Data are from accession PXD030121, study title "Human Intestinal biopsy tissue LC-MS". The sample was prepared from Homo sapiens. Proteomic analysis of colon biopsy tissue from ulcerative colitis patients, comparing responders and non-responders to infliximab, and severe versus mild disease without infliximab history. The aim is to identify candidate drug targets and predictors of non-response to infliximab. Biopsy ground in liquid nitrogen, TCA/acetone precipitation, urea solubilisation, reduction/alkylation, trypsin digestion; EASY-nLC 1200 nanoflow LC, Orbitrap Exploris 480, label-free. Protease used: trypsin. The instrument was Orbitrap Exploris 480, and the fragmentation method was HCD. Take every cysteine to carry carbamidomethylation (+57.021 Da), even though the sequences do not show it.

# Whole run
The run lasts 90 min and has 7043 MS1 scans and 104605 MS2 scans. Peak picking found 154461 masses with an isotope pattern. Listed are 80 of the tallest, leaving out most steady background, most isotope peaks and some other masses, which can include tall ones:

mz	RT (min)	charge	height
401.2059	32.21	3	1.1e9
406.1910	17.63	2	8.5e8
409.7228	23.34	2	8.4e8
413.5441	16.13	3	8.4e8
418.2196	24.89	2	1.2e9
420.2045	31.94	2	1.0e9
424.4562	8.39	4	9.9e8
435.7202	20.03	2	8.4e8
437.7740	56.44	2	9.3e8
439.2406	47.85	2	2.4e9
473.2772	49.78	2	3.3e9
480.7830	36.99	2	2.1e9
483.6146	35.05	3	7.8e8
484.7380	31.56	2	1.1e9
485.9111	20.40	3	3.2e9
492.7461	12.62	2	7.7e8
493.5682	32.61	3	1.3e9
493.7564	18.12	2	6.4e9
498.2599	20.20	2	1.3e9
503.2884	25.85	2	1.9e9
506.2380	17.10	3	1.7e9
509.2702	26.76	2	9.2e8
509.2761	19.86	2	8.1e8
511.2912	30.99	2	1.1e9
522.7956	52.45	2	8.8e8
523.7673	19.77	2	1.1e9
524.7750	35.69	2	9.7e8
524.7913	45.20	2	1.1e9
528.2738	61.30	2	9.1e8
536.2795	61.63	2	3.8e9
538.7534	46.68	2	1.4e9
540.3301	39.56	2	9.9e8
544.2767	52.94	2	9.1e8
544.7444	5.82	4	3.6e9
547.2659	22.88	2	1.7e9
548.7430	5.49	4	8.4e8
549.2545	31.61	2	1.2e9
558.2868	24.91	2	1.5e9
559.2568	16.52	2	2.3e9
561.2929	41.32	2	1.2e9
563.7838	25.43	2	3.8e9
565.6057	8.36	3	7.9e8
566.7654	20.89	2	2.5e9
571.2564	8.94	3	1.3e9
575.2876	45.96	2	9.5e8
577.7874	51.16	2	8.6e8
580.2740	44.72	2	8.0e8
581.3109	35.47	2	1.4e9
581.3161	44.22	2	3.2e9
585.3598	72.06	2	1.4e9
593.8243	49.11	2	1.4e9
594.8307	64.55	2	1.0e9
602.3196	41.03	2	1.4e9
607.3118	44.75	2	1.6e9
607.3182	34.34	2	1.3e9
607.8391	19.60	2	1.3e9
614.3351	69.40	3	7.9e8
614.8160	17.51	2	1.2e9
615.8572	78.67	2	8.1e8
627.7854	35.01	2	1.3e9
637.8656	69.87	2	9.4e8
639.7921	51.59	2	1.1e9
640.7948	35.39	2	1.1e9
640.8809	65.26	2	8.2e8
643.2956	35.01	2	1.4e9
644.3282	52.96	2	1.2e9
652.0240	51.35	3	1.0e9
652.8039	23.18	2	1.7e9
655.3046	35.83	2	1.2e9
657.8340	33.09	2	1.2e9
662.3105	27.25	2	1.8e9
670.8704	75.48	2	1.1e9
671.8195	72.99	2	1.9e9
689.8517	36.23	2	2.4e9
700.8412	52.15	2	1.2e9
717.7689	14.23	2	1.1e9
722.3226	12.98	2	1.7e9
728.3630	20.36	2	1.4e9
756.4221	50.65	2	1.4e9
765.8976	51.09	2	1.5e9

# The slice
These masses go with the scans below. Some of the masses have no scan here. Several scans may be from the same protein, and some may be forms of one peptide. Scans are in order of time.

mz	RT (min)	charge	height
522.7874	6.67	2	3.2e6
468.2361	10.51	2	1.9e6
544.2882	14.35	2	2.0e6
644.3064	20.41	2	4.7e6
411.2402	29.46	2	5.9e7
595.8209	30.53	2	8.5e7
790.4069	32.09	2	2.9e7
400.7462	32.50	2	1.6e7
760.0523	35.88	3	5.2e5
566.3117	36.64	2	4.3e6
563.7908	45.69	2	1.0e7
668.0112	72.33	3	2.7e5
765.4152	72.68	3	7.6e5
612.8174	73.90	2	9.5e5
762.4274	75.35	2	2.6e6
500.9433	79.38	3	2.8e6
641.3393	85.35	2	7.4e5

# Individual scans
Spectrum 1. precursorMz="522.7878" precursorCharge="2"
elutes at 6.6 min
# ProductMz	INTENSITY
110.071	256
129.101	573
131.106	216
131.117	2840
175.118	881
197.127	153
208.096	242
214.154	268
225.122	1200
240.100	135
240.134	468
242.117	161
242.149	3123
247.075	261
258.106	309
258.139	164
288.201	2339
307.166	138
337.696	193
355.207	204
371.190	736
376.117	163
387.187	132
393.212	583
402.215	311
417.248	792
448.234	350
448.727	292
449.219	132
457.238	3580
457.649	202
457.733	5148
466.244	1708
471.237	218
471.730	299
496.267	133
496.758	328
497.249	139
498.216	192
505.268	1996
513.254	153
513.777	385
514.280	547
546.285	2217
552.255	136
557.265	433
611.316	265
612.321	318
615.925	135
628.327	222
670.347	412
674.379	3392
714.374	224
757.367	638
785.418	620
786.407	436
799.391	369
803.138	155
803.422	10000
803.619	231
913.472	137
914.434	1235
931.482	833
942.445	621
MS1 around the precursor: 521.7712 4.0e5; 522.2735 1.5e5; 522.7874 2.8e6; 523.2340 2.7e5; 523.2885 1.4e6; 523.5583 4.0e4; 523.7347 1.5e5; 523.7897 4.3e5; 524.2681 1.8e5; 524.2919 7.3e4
Peak identities:
ion	m/z
y1	175.118
a2	214.154
b2-NH3	225.122
b2	242.149
QE internal	258.106
y2	288.201
y5++	337.696
b3	371.190
EKE internal	387.187
y6-H2O++	393.212
y6++	402.215
y3	417.248
y7-H2O++	457.238
y7-NH3++	457.733
y7++	466.244
p-H2O++	513.777
y4	546.285
b5	628.327
y5	674.379
b6	757.367
y6-H2O	785.418
y6	803.422
y7-H2O	913.472
y7	931.482
Assignment: LQEKEELR - 99%
Source protein: Lamin-B1 (LMNB1, P20700) (or a close relative)

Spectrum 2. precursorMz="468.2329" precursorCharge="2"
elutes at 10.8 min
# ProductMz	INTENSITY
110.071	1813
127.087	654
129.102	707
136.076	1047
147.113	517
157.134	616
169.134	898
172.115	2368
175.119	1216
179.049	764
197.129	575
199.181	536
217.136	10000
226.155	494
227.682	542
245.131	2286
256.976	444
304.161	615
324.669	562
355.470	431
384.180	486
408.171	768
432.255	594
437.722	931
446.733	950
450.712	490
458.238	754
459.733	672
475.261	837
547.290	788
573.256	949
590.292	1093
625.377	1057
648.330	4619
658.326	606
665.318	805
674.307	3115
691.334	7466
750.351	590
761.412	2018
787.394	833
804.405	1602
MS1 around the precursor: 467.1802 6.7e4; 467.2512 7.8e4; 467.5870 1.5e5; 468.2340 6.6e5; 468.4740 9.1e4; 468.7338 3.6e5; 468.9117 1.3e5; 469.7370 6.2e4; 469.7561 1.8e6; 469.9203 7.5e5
Peak identities:
ion	m/z
y1	175.119
a2	217.136
b2	245.131
y2	304.161
y3-NH3	458.238
y3	475.261
y4-NH3	573.256
y4	590.292
y5-NH3	674.307
y5	691.334
y6-NH3	787.394
Assignment: MLTDK[Carbamyl]ER - 90%
Source protein: Lamin-B1 (LMNB1, P20700)

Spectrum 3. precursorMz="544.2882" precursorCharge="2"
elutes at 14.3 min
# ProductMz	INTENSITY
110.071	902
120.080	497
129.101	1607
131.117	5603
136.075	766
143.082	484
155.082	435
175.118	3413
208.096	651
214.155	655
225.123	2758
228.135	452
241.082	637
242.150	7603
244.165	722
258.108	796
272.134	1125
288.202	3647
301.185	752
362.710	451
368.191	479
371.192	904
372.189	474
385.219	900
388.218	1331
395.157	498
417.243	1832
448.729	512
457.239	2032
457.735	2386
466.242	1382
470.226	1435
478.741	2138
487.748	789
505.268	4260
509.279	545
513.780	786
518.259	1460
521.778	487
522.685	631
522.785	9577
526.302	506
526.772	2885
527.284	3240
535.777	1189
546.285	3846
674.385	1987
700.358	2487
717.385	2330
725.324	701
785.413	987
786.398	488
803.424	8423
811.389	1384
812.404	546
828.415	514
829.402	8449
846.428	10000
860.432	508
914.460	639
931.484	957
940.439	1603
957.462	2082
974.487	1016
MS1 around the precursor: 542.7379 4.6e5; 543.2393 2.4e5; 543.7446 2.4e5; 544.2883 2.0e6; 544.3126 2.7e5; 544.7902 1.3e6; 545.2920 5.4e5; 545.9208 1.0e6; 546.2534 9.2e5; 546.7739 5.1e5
Compared with scan 1, the neutral mass is about 43.00 Da heavier. Shared peaks include scan 1's b2, b3, y1, y2, y3 and y4. Moved by the same mass, divided by the ion's charge: scan 1's y5 to 717.385, y6 to 846.428, y7 to 974.487, y7++ to 487.748.
Peak identities:
ion	m/z
y1	175.118
a2	214.155
b2-NH3	225.123
b2	242.150
QE internal	258.108
y2	288.202
b3	371.192
y3	417.243
b7++	457.239
y7-H2O++	478.741
y7++	487.748
p-NH3++	535.777
y4	546.285
y5-NH3	700.358
y5	717.385
y6-H2O	828.415
y6-NH3	829.402
y6	846.428
y7-NH3	957.462
y7	974.487
Assignment: LQEK[Carbamyl]EELR - 90%
Source protein: Lamin-B1 (LMNB1, P20700) (or a close relative)

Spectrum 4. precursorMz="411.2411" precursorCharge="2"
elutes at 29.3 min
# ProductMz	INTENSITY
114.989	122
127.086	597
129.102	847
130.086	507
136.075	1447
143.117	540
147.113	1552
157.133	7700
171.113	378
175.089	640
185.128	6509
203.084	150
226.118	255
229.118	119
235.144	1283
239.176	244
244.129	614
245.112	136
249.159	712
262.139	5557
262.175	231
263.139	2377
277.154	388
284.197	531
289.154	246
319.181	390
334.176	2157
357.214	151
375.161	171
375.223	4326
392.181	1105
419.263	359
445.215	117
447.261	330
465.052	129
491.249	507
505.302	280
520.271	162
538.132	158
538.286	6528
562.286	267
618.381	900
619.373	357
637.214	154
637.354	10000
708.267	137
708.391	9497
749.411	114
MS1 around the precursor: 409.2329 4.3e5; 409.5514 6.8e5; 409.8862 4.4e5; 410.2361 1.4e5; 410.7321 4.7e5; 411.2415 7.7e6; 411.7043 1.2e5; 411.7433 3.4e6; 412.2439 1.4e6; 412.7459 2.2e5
Peak identities:
ion	m/z
y1-H2O	129.102
y1-NH3	130.086
Imm-Y	136.075
AV-CO internal	143.117
y1	147.113
a2	157.133
AV internal	171.113
b2	185.128
ID internal	229.118
VY-CO internal	235.144
y2-H2O	244.129
y2-NH3	245.112
YI-CO internal	249.159
y2	262.139
VY internal	263.139
YI internal	277.154
b3	284.197
y5++	319.181
AVY internal	334.176
y3-H2O	357.214
y3	375.223
YID internal	392.181
a4	419.263
b4	447.261
VYID internal	491.249
y4-H2O	520.271
y4	538.286
y5	637.354
y6	708.391
Assignment: LAVYIDK - 99%
Source protein: Lamin-B1 (LMNB1, P20700)

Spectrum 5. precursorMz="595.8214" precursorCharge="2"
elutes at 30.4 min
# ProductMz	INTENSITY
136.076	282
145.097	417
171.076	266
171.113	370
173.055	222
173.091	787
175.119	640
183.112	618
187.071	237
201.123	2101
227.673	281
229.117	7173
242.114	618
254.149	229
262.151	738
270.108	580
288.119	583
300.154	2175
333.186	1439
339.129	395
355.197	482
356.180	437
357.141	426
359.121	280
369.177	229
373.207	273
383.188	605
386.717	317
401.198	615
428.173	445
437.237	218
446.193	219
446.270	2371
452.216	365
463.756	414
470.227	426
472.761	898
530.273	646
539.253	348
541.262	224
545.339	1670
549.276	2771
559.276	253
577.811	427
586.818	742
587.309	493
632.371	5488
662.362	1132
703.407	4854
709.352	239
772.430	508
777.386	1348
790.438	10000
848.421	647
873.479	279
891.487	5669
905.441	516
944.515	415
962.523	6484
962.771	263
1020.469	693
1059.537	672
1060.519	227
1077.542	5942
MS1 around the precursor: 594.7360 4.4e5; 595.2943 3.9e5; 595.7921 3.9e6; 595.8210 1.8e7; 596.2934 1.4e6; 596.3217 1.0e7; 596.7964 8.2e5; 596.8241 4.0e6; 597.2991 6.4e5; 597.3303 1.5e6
Peak identities:
ion	m/z
AT-CO internal	145.097
AT internal	173.091
y1	175.119
DA internal	187.071
a2	201.123
b2	229.117
y2	262.151
DAT-H2O internal	270.108
DAT internal	288.119
b3	300.154
y3	333.186
a4	373.207
b4-H2O	383.188
y8-H2O++	386.717
b4	401.198
y9-H2O++	437.237
y4	446.270
b5-H2O	470.227
y10-H2O++	472.761
y11-H2O++	530.273
b6-H2O	541.262
y5	545.339
p-H2O++	586.818
p-NH3++	587.309
y6	632.371
y7	703.407
y8-H2O	772.430
y8	790.438
y9-H2O	873.479
y9	891.487
y10-H2O	944.515
y10	962.523
y11-H2O	1059.537
y11-NH3	1060.519
y11	1077.542
Assignment: IDATSASVLASR - 99%
Source protein: Protein disulfide-isomerase A4 (PDIA4, P13667)

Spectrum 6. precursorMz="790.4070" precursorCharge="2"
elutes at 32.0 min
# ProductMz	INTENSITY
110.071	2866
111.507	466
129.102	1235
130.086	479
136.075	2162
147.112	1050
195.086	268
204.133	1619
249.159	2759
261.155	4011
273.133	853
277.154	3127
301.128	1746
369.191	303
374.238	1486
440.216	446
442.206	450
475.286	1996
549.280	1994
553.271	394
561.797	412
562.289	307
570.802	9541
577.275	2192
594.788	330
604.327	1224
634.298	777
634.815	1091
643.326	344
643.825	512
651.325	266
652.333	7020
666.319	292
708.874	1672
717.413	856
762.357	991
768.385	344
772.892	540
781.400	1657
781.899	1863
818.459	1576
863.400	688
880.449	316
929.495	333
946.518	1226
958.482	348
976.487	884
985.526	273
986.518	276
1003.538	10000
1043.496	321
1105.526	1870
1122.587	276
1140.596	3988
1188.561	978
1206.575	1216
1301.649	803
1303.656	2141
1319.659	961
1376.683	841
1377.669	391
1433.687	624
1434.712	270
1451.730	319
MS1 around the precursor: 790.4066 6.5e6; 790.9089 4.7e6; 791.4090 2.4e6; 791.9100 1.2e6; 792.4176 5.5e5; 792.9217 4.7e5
Peak identities:
ion	m/z
Imm-H	110.071
y1-H2O	129.102
y1-NH3	130.086
Imm-Y	136.075
y1	147.112
HG internal	195.086
y2	204.133
a2	249.159
y3	261.155
YH-CO internal	273.133
b2	277.154
YH internal	301.128
y4	374.238
b3	440.216
y5	475.286
a4	549.280
b9++	553.271
y11-H2O++	561.797
y11-NH3++	562.289
y11++	570.802
b4	577.275
b10-H2O++	594.788
y6	604.327
b5	634.298
y12-H2O++	643.326
y12-NH3++	643.825
b11-H2O++	651.325
y12++	652.333
y13++	708.874
y7	717.413
b6	762.357
p-H2O++	781.400
p-NH3++	781.899
y8	818.459
b7	863.400
y9-NH3	929.495
y9	946.518
b8-H2O	958.482
b8	976.487
y10-H2O	985.526
y10-NH3	986.518
y10	1003.538
b9	1105.526
y11-H2O	1122.587
y11	1140.596
b10-H2O	1188.561
b10	1206.575
b11-H2O	1301.649
y12	1303.656
b11	1319.659
b12	1376.683
Assignment: YLYHGQTLETLGGK - 99%
Source protein: Transforming growth factor-beta-induced protein ig-h3 (TGFBI, Q15582)

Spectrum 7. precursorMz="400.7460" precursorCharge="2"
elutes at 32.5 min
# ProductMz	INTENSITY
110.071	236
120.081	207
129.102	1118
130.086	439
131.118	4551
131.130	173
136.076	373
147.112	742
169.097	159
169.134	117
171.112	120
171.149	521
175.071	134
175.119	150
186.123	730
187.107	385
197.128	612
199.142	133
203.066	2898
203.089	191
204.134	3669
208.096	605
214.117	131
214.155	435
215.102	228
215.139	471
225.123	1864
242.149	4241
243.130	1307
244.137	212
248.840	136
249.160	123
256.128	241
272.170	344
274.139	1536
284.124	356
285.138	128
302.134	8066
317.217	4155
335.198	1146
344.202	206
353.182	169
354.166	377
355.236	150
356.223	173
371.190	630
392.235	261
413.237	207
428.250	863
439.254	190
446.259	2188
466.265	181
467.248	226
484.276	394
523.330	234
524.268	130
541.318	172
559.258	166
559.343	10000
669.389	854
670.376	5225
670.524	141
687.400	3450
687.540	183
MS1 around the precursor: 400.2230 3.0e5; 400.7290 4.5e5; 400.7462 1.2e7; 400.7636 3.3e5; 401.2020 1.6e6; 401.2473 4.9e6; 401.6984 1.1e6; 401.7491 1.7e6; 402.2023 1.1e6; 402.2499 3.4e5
Peak identities:
ion	m/z
y1-H2O	129.102
y1-NH3	130.086
y1	147.112
LG internal	171.112
y2-H2O	186.123
y2-NH3	187.107
y2	204.134
a2	214.155
b2-NH3	225.123
b2	242.149
y3	317.217
y6-H2O++	335.198
y6++	344.202
QIE-H2O internal	353.182
b3	355.236
QIE internal	371.190
p-NH3++	392.235
IELG internal	413.237
y4-H2O	428.250
y4	446.259
b4-H2O	466.265
b4-NH3	467.248
b4	484.276
y5	559.343
y6-H2O	669.389
y6-NH3	670.376
y6	687.400
Assignment: LQIELGK - 50%; alternatively LQIEIGK - 50%
The sequence fits with Ile and with Leu.
Source protein: Lamin-B1 (LMNB1, P20700) (or a close relative)

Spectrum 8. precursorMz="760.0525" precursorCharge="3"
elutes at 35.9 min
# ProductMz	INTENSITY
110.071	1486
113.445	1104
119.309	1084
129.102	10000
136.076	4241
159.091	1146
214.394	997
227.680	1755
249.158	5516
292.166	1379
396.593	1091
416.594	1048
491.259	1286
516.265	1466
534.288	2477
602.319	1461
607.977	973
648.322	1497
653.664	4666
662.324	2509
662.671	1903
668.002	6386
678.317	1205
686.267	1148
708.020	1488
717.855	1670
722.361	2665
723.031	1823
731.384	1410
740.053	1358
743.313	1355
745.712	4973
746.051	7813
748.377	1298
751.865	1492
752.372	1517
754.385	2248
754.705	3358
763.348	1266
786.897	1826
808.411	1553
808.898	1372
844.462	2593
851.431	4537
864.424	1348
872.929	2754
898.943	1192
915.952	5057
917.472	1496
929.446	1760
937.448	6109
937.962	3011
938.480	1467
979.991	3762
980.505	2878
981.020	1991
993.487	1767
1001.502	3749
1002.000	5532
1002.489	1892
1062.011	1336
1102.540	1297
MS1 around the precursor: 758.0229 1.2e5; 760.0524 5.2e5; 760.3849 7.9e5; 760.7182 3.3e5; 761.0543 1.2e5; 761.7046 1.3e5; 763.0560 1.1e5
Peak identities:
ion	m/z
Imm-H	110.071
Imm-Y	136.076
a2	249.158
y8++	491.259
b4	534.288
y5	602.319
y16+++	668.002
b11++	717.855
y12++	751.865
y12++ M+1	752.372
p-NH3+++	754.385
y13++	808.411
y7	844.462
y14-NH3++	864.424
y14++	872.929
y15++	937.448
y16++	1001.502
y16++ M+1	1002.000
Assignment: LYKEELEQTYHAK[Carbamyl]LENAR - 30%; alternatively something else - 70%
Source protein: Lamin-B1 (LMNB1, P20700), if the peptide is right

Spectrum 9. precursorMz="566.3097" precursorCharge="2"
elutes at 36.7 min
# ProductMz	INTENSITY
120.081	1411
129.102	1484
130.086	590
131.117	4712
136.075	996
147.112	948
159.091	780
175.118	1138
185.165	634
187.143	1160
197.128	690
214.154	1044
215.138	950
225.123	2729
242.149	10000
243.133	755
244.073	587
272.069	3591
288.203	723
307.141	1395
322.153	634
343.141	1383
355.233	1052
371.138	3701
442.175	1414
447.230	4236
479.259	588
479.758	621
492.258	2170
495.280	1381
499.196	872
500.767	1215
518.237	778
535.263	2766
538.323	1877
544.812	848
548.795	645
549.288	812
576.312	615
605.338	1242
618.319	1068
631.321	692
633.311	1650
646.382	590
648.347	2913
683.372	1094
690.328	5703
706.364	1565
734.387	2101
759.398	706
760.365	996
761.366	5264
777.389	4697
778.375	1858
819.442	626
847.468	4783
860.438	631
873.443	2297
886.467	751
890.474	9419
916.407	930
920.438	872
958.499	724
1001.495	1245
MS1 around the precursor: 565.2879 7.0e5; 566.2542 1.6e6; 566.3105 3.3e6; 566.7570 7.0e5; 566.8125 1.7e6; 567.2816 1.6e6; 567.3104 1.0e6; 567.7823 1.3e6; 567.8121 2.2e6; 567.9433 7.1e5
Peak identities:
ion	m/z
y1-H2O	129.102
y1-NH3	130.086
y1	147.112
a2	214.154
b2-NH3	225.123
b2	242.149
y2	307.141
b3	355.233
y8-H2O++	500.767
y4-NH3	518.237
y4	535.263
y5-NH3	631.321
y5	648.347
y6-NH3	760.365
y6	777.389
y7-NH3	873.443
y7	890.474
Assignment: LQIELGK[Carbamyl]CK - 90%
Source protein: Lamin-B1 (LMNB1, P20700)

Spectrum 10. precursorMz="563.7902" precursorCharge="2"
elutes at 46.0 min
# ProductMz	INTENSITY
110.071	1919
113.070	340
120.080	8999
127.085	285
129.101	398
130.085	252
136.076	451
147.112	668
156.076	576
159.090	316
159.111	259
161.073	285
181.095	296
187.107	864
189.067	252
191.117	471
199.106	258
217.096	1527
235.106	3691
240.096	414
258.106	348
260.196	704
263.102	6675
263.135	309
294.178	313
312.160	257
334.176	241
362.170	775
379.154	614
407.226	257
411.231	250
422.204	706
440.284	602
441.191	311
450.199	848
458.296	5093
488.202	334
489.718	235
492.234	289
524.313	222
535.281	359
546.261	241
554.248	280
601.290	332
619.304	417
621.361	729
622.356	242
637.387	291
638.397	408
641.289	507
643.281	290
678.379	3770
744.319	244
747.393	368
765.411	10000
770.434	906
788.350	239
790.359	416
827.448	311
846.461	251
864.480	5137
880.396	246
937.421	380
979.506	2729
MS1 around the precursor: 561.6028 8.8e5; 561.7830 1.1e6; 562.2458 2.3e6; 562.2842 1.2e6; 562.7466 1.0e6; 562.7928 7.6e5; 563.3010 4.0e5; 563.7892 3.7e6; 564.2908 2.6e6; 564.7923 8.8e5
Peak identities:
ion	m/z
Imm-F	120.080
y1-H2O	129.101
y1-NH3	130.085
Imm-Y	136.076
y1	147.112
VS-CO internal	159.111
PT-H2O internal	181.095
VS internal	187.107
PT internal	199.106
a2	235.106
y2	260.196
b2	263.102
a3	334.176
b3	362.170
y4-H2O	440.284
y4	458.296
y5	621.361
y6	678.379
y7	765.411
y8	864.480
y9	979.506
Assignment: FDVSGYPTIK - 50%; alternatively FDVSGYPTLK - 50%
The sequence fits with Ile and with Leu.
Source protein: Protein disulfide-isomerase A4 (PDIA4, P13667)

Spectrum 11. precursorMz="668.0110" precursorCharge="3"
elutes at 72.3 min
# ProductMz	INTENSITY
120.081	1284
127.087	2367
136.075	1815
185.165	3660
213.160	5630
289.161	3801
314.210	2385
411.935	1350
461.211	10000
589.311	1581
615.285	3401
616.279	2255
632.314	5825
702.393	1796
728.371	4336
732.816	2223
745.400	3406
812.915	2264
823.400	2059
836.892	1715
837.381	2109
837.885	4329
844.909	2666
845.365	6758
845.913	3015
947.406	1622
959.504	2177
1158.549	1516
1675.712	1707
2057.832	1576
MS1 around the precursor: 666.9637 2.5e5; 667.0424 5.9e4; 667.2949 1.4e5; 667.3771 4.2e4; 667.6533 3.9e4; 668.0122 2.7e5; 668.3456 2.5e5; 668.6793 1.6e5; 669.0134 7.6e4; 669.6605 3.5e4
Peak identities:
ion	m/z
a2	185.165
b2	213.160
y2	289.161
b3	314.210
y4	461.211
y5-NH3	615.285
y5	632.314
y6-NH3	728.371
y6	745.400
y15-CH4SO++	812.915
y15++	844.909
y8	959.504
b11	1158.549
Assignment: VLTPPMGTVM[Oxidation]DVLK[Carbamyl]GDNR - 20%; alternatively VLTPPM[Oxidation]GTVMDVLK[Carbamyl]GDNR - 5%; alternatively something else - 75%
Same sequence; the site is what is uncertain.
Source protein: Transforming growth factor-beta-induced protein ig-h3 (TGFBI, Q15582), if the peptide is right

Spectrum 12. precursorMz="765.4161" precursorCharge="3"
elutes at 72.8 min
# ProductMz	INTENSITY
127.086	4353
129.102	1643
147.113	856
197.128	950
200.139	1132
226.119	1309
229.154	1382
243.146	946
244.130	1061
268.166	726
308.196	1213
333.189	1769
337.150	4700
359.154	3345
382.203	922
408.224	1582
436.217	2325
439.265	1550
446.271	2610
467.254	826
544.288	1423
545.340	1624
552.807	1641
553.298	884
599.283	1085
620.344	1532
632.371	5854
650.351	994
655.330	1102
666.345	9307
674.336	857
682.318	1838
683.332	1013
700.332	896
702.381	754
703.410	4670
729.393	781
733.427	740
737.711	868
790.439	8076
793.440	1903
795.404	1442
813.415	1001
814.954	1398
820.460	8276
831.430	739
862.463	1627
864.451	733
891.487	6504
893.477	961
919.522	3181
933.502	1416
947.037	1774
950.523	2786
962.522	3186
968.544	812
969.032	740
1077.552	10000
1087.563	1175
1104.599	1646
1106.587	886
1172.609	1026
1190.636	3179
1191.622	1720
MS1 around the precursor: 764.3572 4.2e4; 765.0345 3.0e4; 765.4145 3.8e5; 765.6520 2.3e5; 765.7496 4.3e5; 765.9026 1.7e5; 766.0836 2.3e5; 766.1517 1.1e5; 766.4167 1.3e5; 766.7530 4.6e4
Compared with scan 5, this peptide measures about 1103.60 Da heavier. The peaks in common include that scan's y4, y5, y6, y7, y8, y9, y10 and y11.
Peak identities:
ion	m/z
PV internal	197.128
b2-H2O	226.119
AK[Carbamyl] internal	243.146
b2	244.130
PVA internal	268.166
PPI internal	308.196
y3	333.189
b3	359.154
b7++	382.203
PVAK[Carbamyl] internal	439.265
y4	446.271
b9++	467.254
b10-NH3++	544.288
y5	545.340
b10++	552.807
y6	632.371
b6	666.345
b13++	702.381
y7	703.410
y8	790.439
y16++	814.954
b8	862.463
y9	891.487
b9	933.502
y10	962.522
y19++	968.544
y11	1077.552
b10-NH3	1087.563
b10	1104.599
y12	1190.636
Assignment: DKDPPIPVAK[Carbamyl]IDATSASVLASR - 90%
Source protein: Protein disulfide-isomerase A4 (PDIA4, P13667)

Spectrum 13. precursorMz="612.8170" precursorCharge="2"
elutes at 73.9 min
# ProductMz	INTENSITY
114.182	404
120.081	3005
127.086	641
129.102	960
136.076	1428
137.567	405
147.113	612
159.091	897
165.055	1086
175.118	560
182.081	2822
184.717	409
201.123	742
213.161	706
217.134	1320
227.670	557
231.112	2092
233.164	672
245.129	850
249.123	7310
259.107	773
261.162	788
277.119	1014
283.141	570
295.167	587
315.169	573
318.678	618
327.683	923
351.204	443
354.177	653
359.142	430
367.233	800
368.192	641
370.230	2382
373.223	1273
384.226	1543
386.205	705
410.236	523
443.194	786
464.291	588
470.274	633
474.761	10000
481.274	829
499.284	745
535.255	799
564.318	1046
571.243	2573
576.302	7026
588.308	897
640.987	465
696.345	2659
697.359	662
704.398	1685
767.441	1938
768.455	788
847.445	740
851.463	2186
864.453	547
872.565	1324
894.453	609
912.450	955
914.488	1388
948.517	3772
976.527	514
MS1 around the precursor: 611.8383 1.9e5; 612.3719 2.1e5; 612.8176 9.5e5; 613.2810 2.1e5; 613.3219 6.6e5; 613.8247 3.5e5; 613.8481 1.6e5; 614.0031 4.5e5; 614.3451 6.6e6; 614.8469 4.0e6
Peak identities:
ion	m/z
Imm-F	120.081
Imm-Y	136.076
y1	182.081
SI internal	201.123
FP-CO internal	217.134
FP internal	245.129
a2	249.123
b2-H2O	259.107
b2	277.119
y2	295.167
PFK internal	373.223
KPPS internal	410.236
PFKP internal	470.274
y8++	474.761
y5	576.302
y6	704.398
y7	851.463
b8-H2O	912.450
y8	948.517
Assignment: EFPFKPPSIY - 99%
Source protein: Ubiquitin-conjugating enzyme E2 J2 (UBE2J2, Q8N2K1)

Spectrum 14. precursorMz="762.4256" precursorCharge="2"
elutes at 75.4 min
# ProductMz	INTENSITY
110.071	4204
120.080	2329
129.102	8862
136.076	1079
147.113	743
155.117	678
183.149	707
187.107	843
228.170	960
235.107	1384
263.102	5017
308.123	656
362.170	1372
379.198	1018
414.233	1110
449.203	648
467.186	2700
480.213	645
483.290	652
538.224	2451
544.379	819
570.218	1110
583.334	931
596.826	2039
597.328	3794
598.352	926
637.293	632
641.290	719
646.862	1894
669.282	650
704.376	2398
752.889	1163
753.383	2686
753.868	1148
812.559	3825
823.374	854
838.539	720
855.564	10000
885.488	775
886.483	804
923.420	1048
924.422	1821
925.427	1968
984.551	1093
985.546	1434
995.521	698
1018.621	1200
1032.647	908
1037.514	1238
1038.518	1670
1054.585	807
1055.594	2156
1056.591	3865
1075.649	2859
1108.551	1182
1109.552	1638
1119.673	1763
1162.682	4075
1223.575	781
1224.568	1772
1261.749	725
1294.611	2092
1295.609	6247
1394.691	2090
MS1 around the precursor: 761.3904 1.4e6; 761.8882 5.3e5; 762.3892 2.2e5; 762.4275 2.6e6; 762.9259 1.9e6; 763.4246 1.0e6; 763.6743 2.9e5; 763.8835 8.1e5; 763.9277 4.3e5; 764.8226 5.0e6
Peak identities:
ion	m/z
Imm-F	120.080
y1-H2O	129.102
Imm-Y	136.076
y1	147.113
a2	235.107
b2	263.102
SGY internal	308.123
b3	362.170
b4	449.203
PTIK[Carbamyl] internal	483.290
y4	544.379
a6	641.290
b6	669.282
y7-NH3	838.539
y7	855.564
y8	1018.621
y9	1075.649
y10	1162.682
y11	1261.749
Assignment: FDVSGYPTIK[Carbamyl]ILK - 90%
Source protein: Protein disulfide-isomerase A4 (PDIA4, P13667)

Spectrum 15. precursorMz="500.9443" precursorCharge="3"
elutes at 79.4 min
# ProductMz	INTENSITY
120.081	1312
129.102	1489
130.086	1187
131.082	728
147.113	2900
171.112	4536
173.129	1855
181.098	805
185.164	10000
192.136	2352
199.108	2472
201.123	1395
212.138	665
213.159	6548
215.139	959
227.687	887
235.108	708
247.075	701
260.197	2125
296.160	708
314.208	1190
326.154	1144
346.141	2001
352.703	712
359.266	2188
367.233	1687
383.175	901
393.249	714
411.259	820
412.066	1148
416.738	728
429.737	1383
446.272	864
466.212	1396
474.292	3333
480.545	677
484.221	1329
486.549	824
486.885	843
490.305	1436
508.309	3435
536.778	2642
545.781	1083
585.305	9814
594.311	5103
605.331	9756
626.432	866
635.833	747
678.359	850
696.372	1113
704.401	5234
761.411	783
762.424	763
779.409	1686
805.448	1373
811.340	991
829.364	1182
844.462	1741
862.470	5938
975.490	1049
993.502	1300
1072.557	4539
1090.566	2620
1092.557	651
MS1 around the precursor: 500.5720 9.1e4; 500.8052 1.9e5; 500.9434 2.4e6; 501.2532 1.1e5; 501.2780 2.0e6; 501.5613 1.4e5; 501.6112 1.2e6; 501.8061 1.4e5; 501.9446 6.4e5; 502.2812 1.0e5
Peak identities:
ion	m/z
y1-H2O	129.102
y1-NH3	130.086
y1	147.113
TP-CO internal	171.112
TV-CO internal	173.129
TP-H2O internal	181.098
a2	185.164
TP internal	199.108
TV internal	201.123
b2	213.159
LT internal	215.139
MD internal	247.075
y2	260.197
TPP internal	296.160
b3	314.208
PPM internal	326.154
VMD internal	346.141
y6++	352.703
y3	359.266
PPMG internal	383.175
b4-H2O	393.249
b4	411.259
y4	474.292
PPMGT internal	484.221
b5-H2O	490.305
b5	508.309
y10-H2O++	536.778
y10++	545.781
y11-H2O++	585.305
y11++	594.311
y5	605.331
y12-H2O++	635.833
b7-H2O	678.359
b7	696.372
y6	704.401
b8-H2O	779.409
y7	805.448
y8-H2O	844.462
y8	862.470
y9-H2O	975.490
y9	993.502
y10-H2O	1072.557
y10	1090.566
Assignment: VLTPPMGTVMDVLK - 99%
Source protein: Transforming growth factor-beta-induced protein ig-h3 (TGFBI, Q15582)

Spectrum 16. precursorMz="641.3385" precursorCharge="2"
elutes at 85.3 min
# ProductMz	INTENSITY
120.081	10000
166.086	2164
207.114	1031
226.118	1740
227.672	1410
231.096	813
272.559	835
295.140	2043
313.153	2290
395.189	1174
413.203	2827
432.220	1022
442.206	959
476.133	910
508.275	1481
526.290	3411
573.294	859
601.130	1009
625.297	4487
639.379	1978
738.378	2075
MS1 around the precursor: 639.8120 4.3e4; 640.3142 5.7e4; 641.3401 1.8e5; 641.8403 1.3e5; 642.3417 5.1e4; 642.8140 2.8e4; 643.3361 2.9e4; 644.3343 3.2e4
Peak identities:
ion	m/z
Imm-F	120.081
y1	166.086
PGA internal	226.118
b2	231.096
y2-H2O	295.140
y2	313.153
b4-H2O	413.203
b5-H2O	526.290
y6	625.297
y7	738.378
Assignment: ETVTILPGASFF - 90%
Source protein: Succinyl-CoA:3-ketoacid coenzyme A transferase 1, mitochondrial (OXCT1, P55809)

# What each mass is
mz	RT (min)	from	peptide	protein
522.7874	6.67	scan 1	LQEKEELR	LMNB1 (or a close relative)
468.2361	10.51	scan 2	MLTDK[Carbamyl]ER	LMNB1
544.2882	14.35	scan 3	LQEK[Carbamyl]EELR	LMNB1 (or a close relative)
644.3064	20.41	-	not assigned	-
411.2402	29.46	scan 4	LAVYIDK	LMNB1
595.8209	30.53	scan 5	IDATSASVLASR	PDIA4
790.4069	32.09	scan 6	YLYHGQTLETLGGK	TGFBI
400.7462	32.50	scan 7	LQIELGK (I or L uncertain)	LMNB1 (or a close relative)
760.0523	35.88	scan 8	LYKEELEQTYHAK[Carbamyl]LENAR (only a guess)	LMNB1, if the peptide is right
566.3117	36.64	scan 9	LQIELGK[Carbamyl]CK	LMNB1
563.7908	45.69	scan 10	FDVSGYPTIK (I or L uncertain)	PDIA4
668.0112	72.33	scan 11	VLTPPMGTVM[Oxidation]DVLK[Carbamyl]GDNR (only a guess)	TGFBI, if the peptide is right
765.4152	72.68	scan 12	DKDPPIPVAK[Carbamyl]IDATSASVLASR	PDIA4
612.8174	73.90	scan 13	EFPFKPPSIY	UBE2J2
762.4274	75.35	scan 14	FDVSGYPTIK[Carbamyl]ILK	PDIA4
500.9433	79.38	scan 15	VLTPPMGTVMDVLK	TGFBI
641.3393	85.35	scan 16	ETVTILPGASFF	OXCT1

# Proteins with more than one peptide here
- Scans 1, 2, 3, 4, 7 and 9: 5 peptides of Lamin-B1 (LMNB1, P20700). These scans cover residues 30-37, 43-49, 103-111 and 338-344 of its 586 residues. 2 of the peptides could also come from a close relative. Scan 8 may belong here too.
- Scans 5, 10, 12 and 14: 4 peptides of Protein disulfide-isomerase A4 (PDIA4, P13667). These scans cover residues 110-144 of its 645 residues.
- Scans 6 and 15: 2 peptides of Transforming growth factor-beta-induced protein ig-h3 (TGFBI, Q15582). These scans cover residues 448-461 and 497-510 of its 683 residues. Scan 11 may belong here too.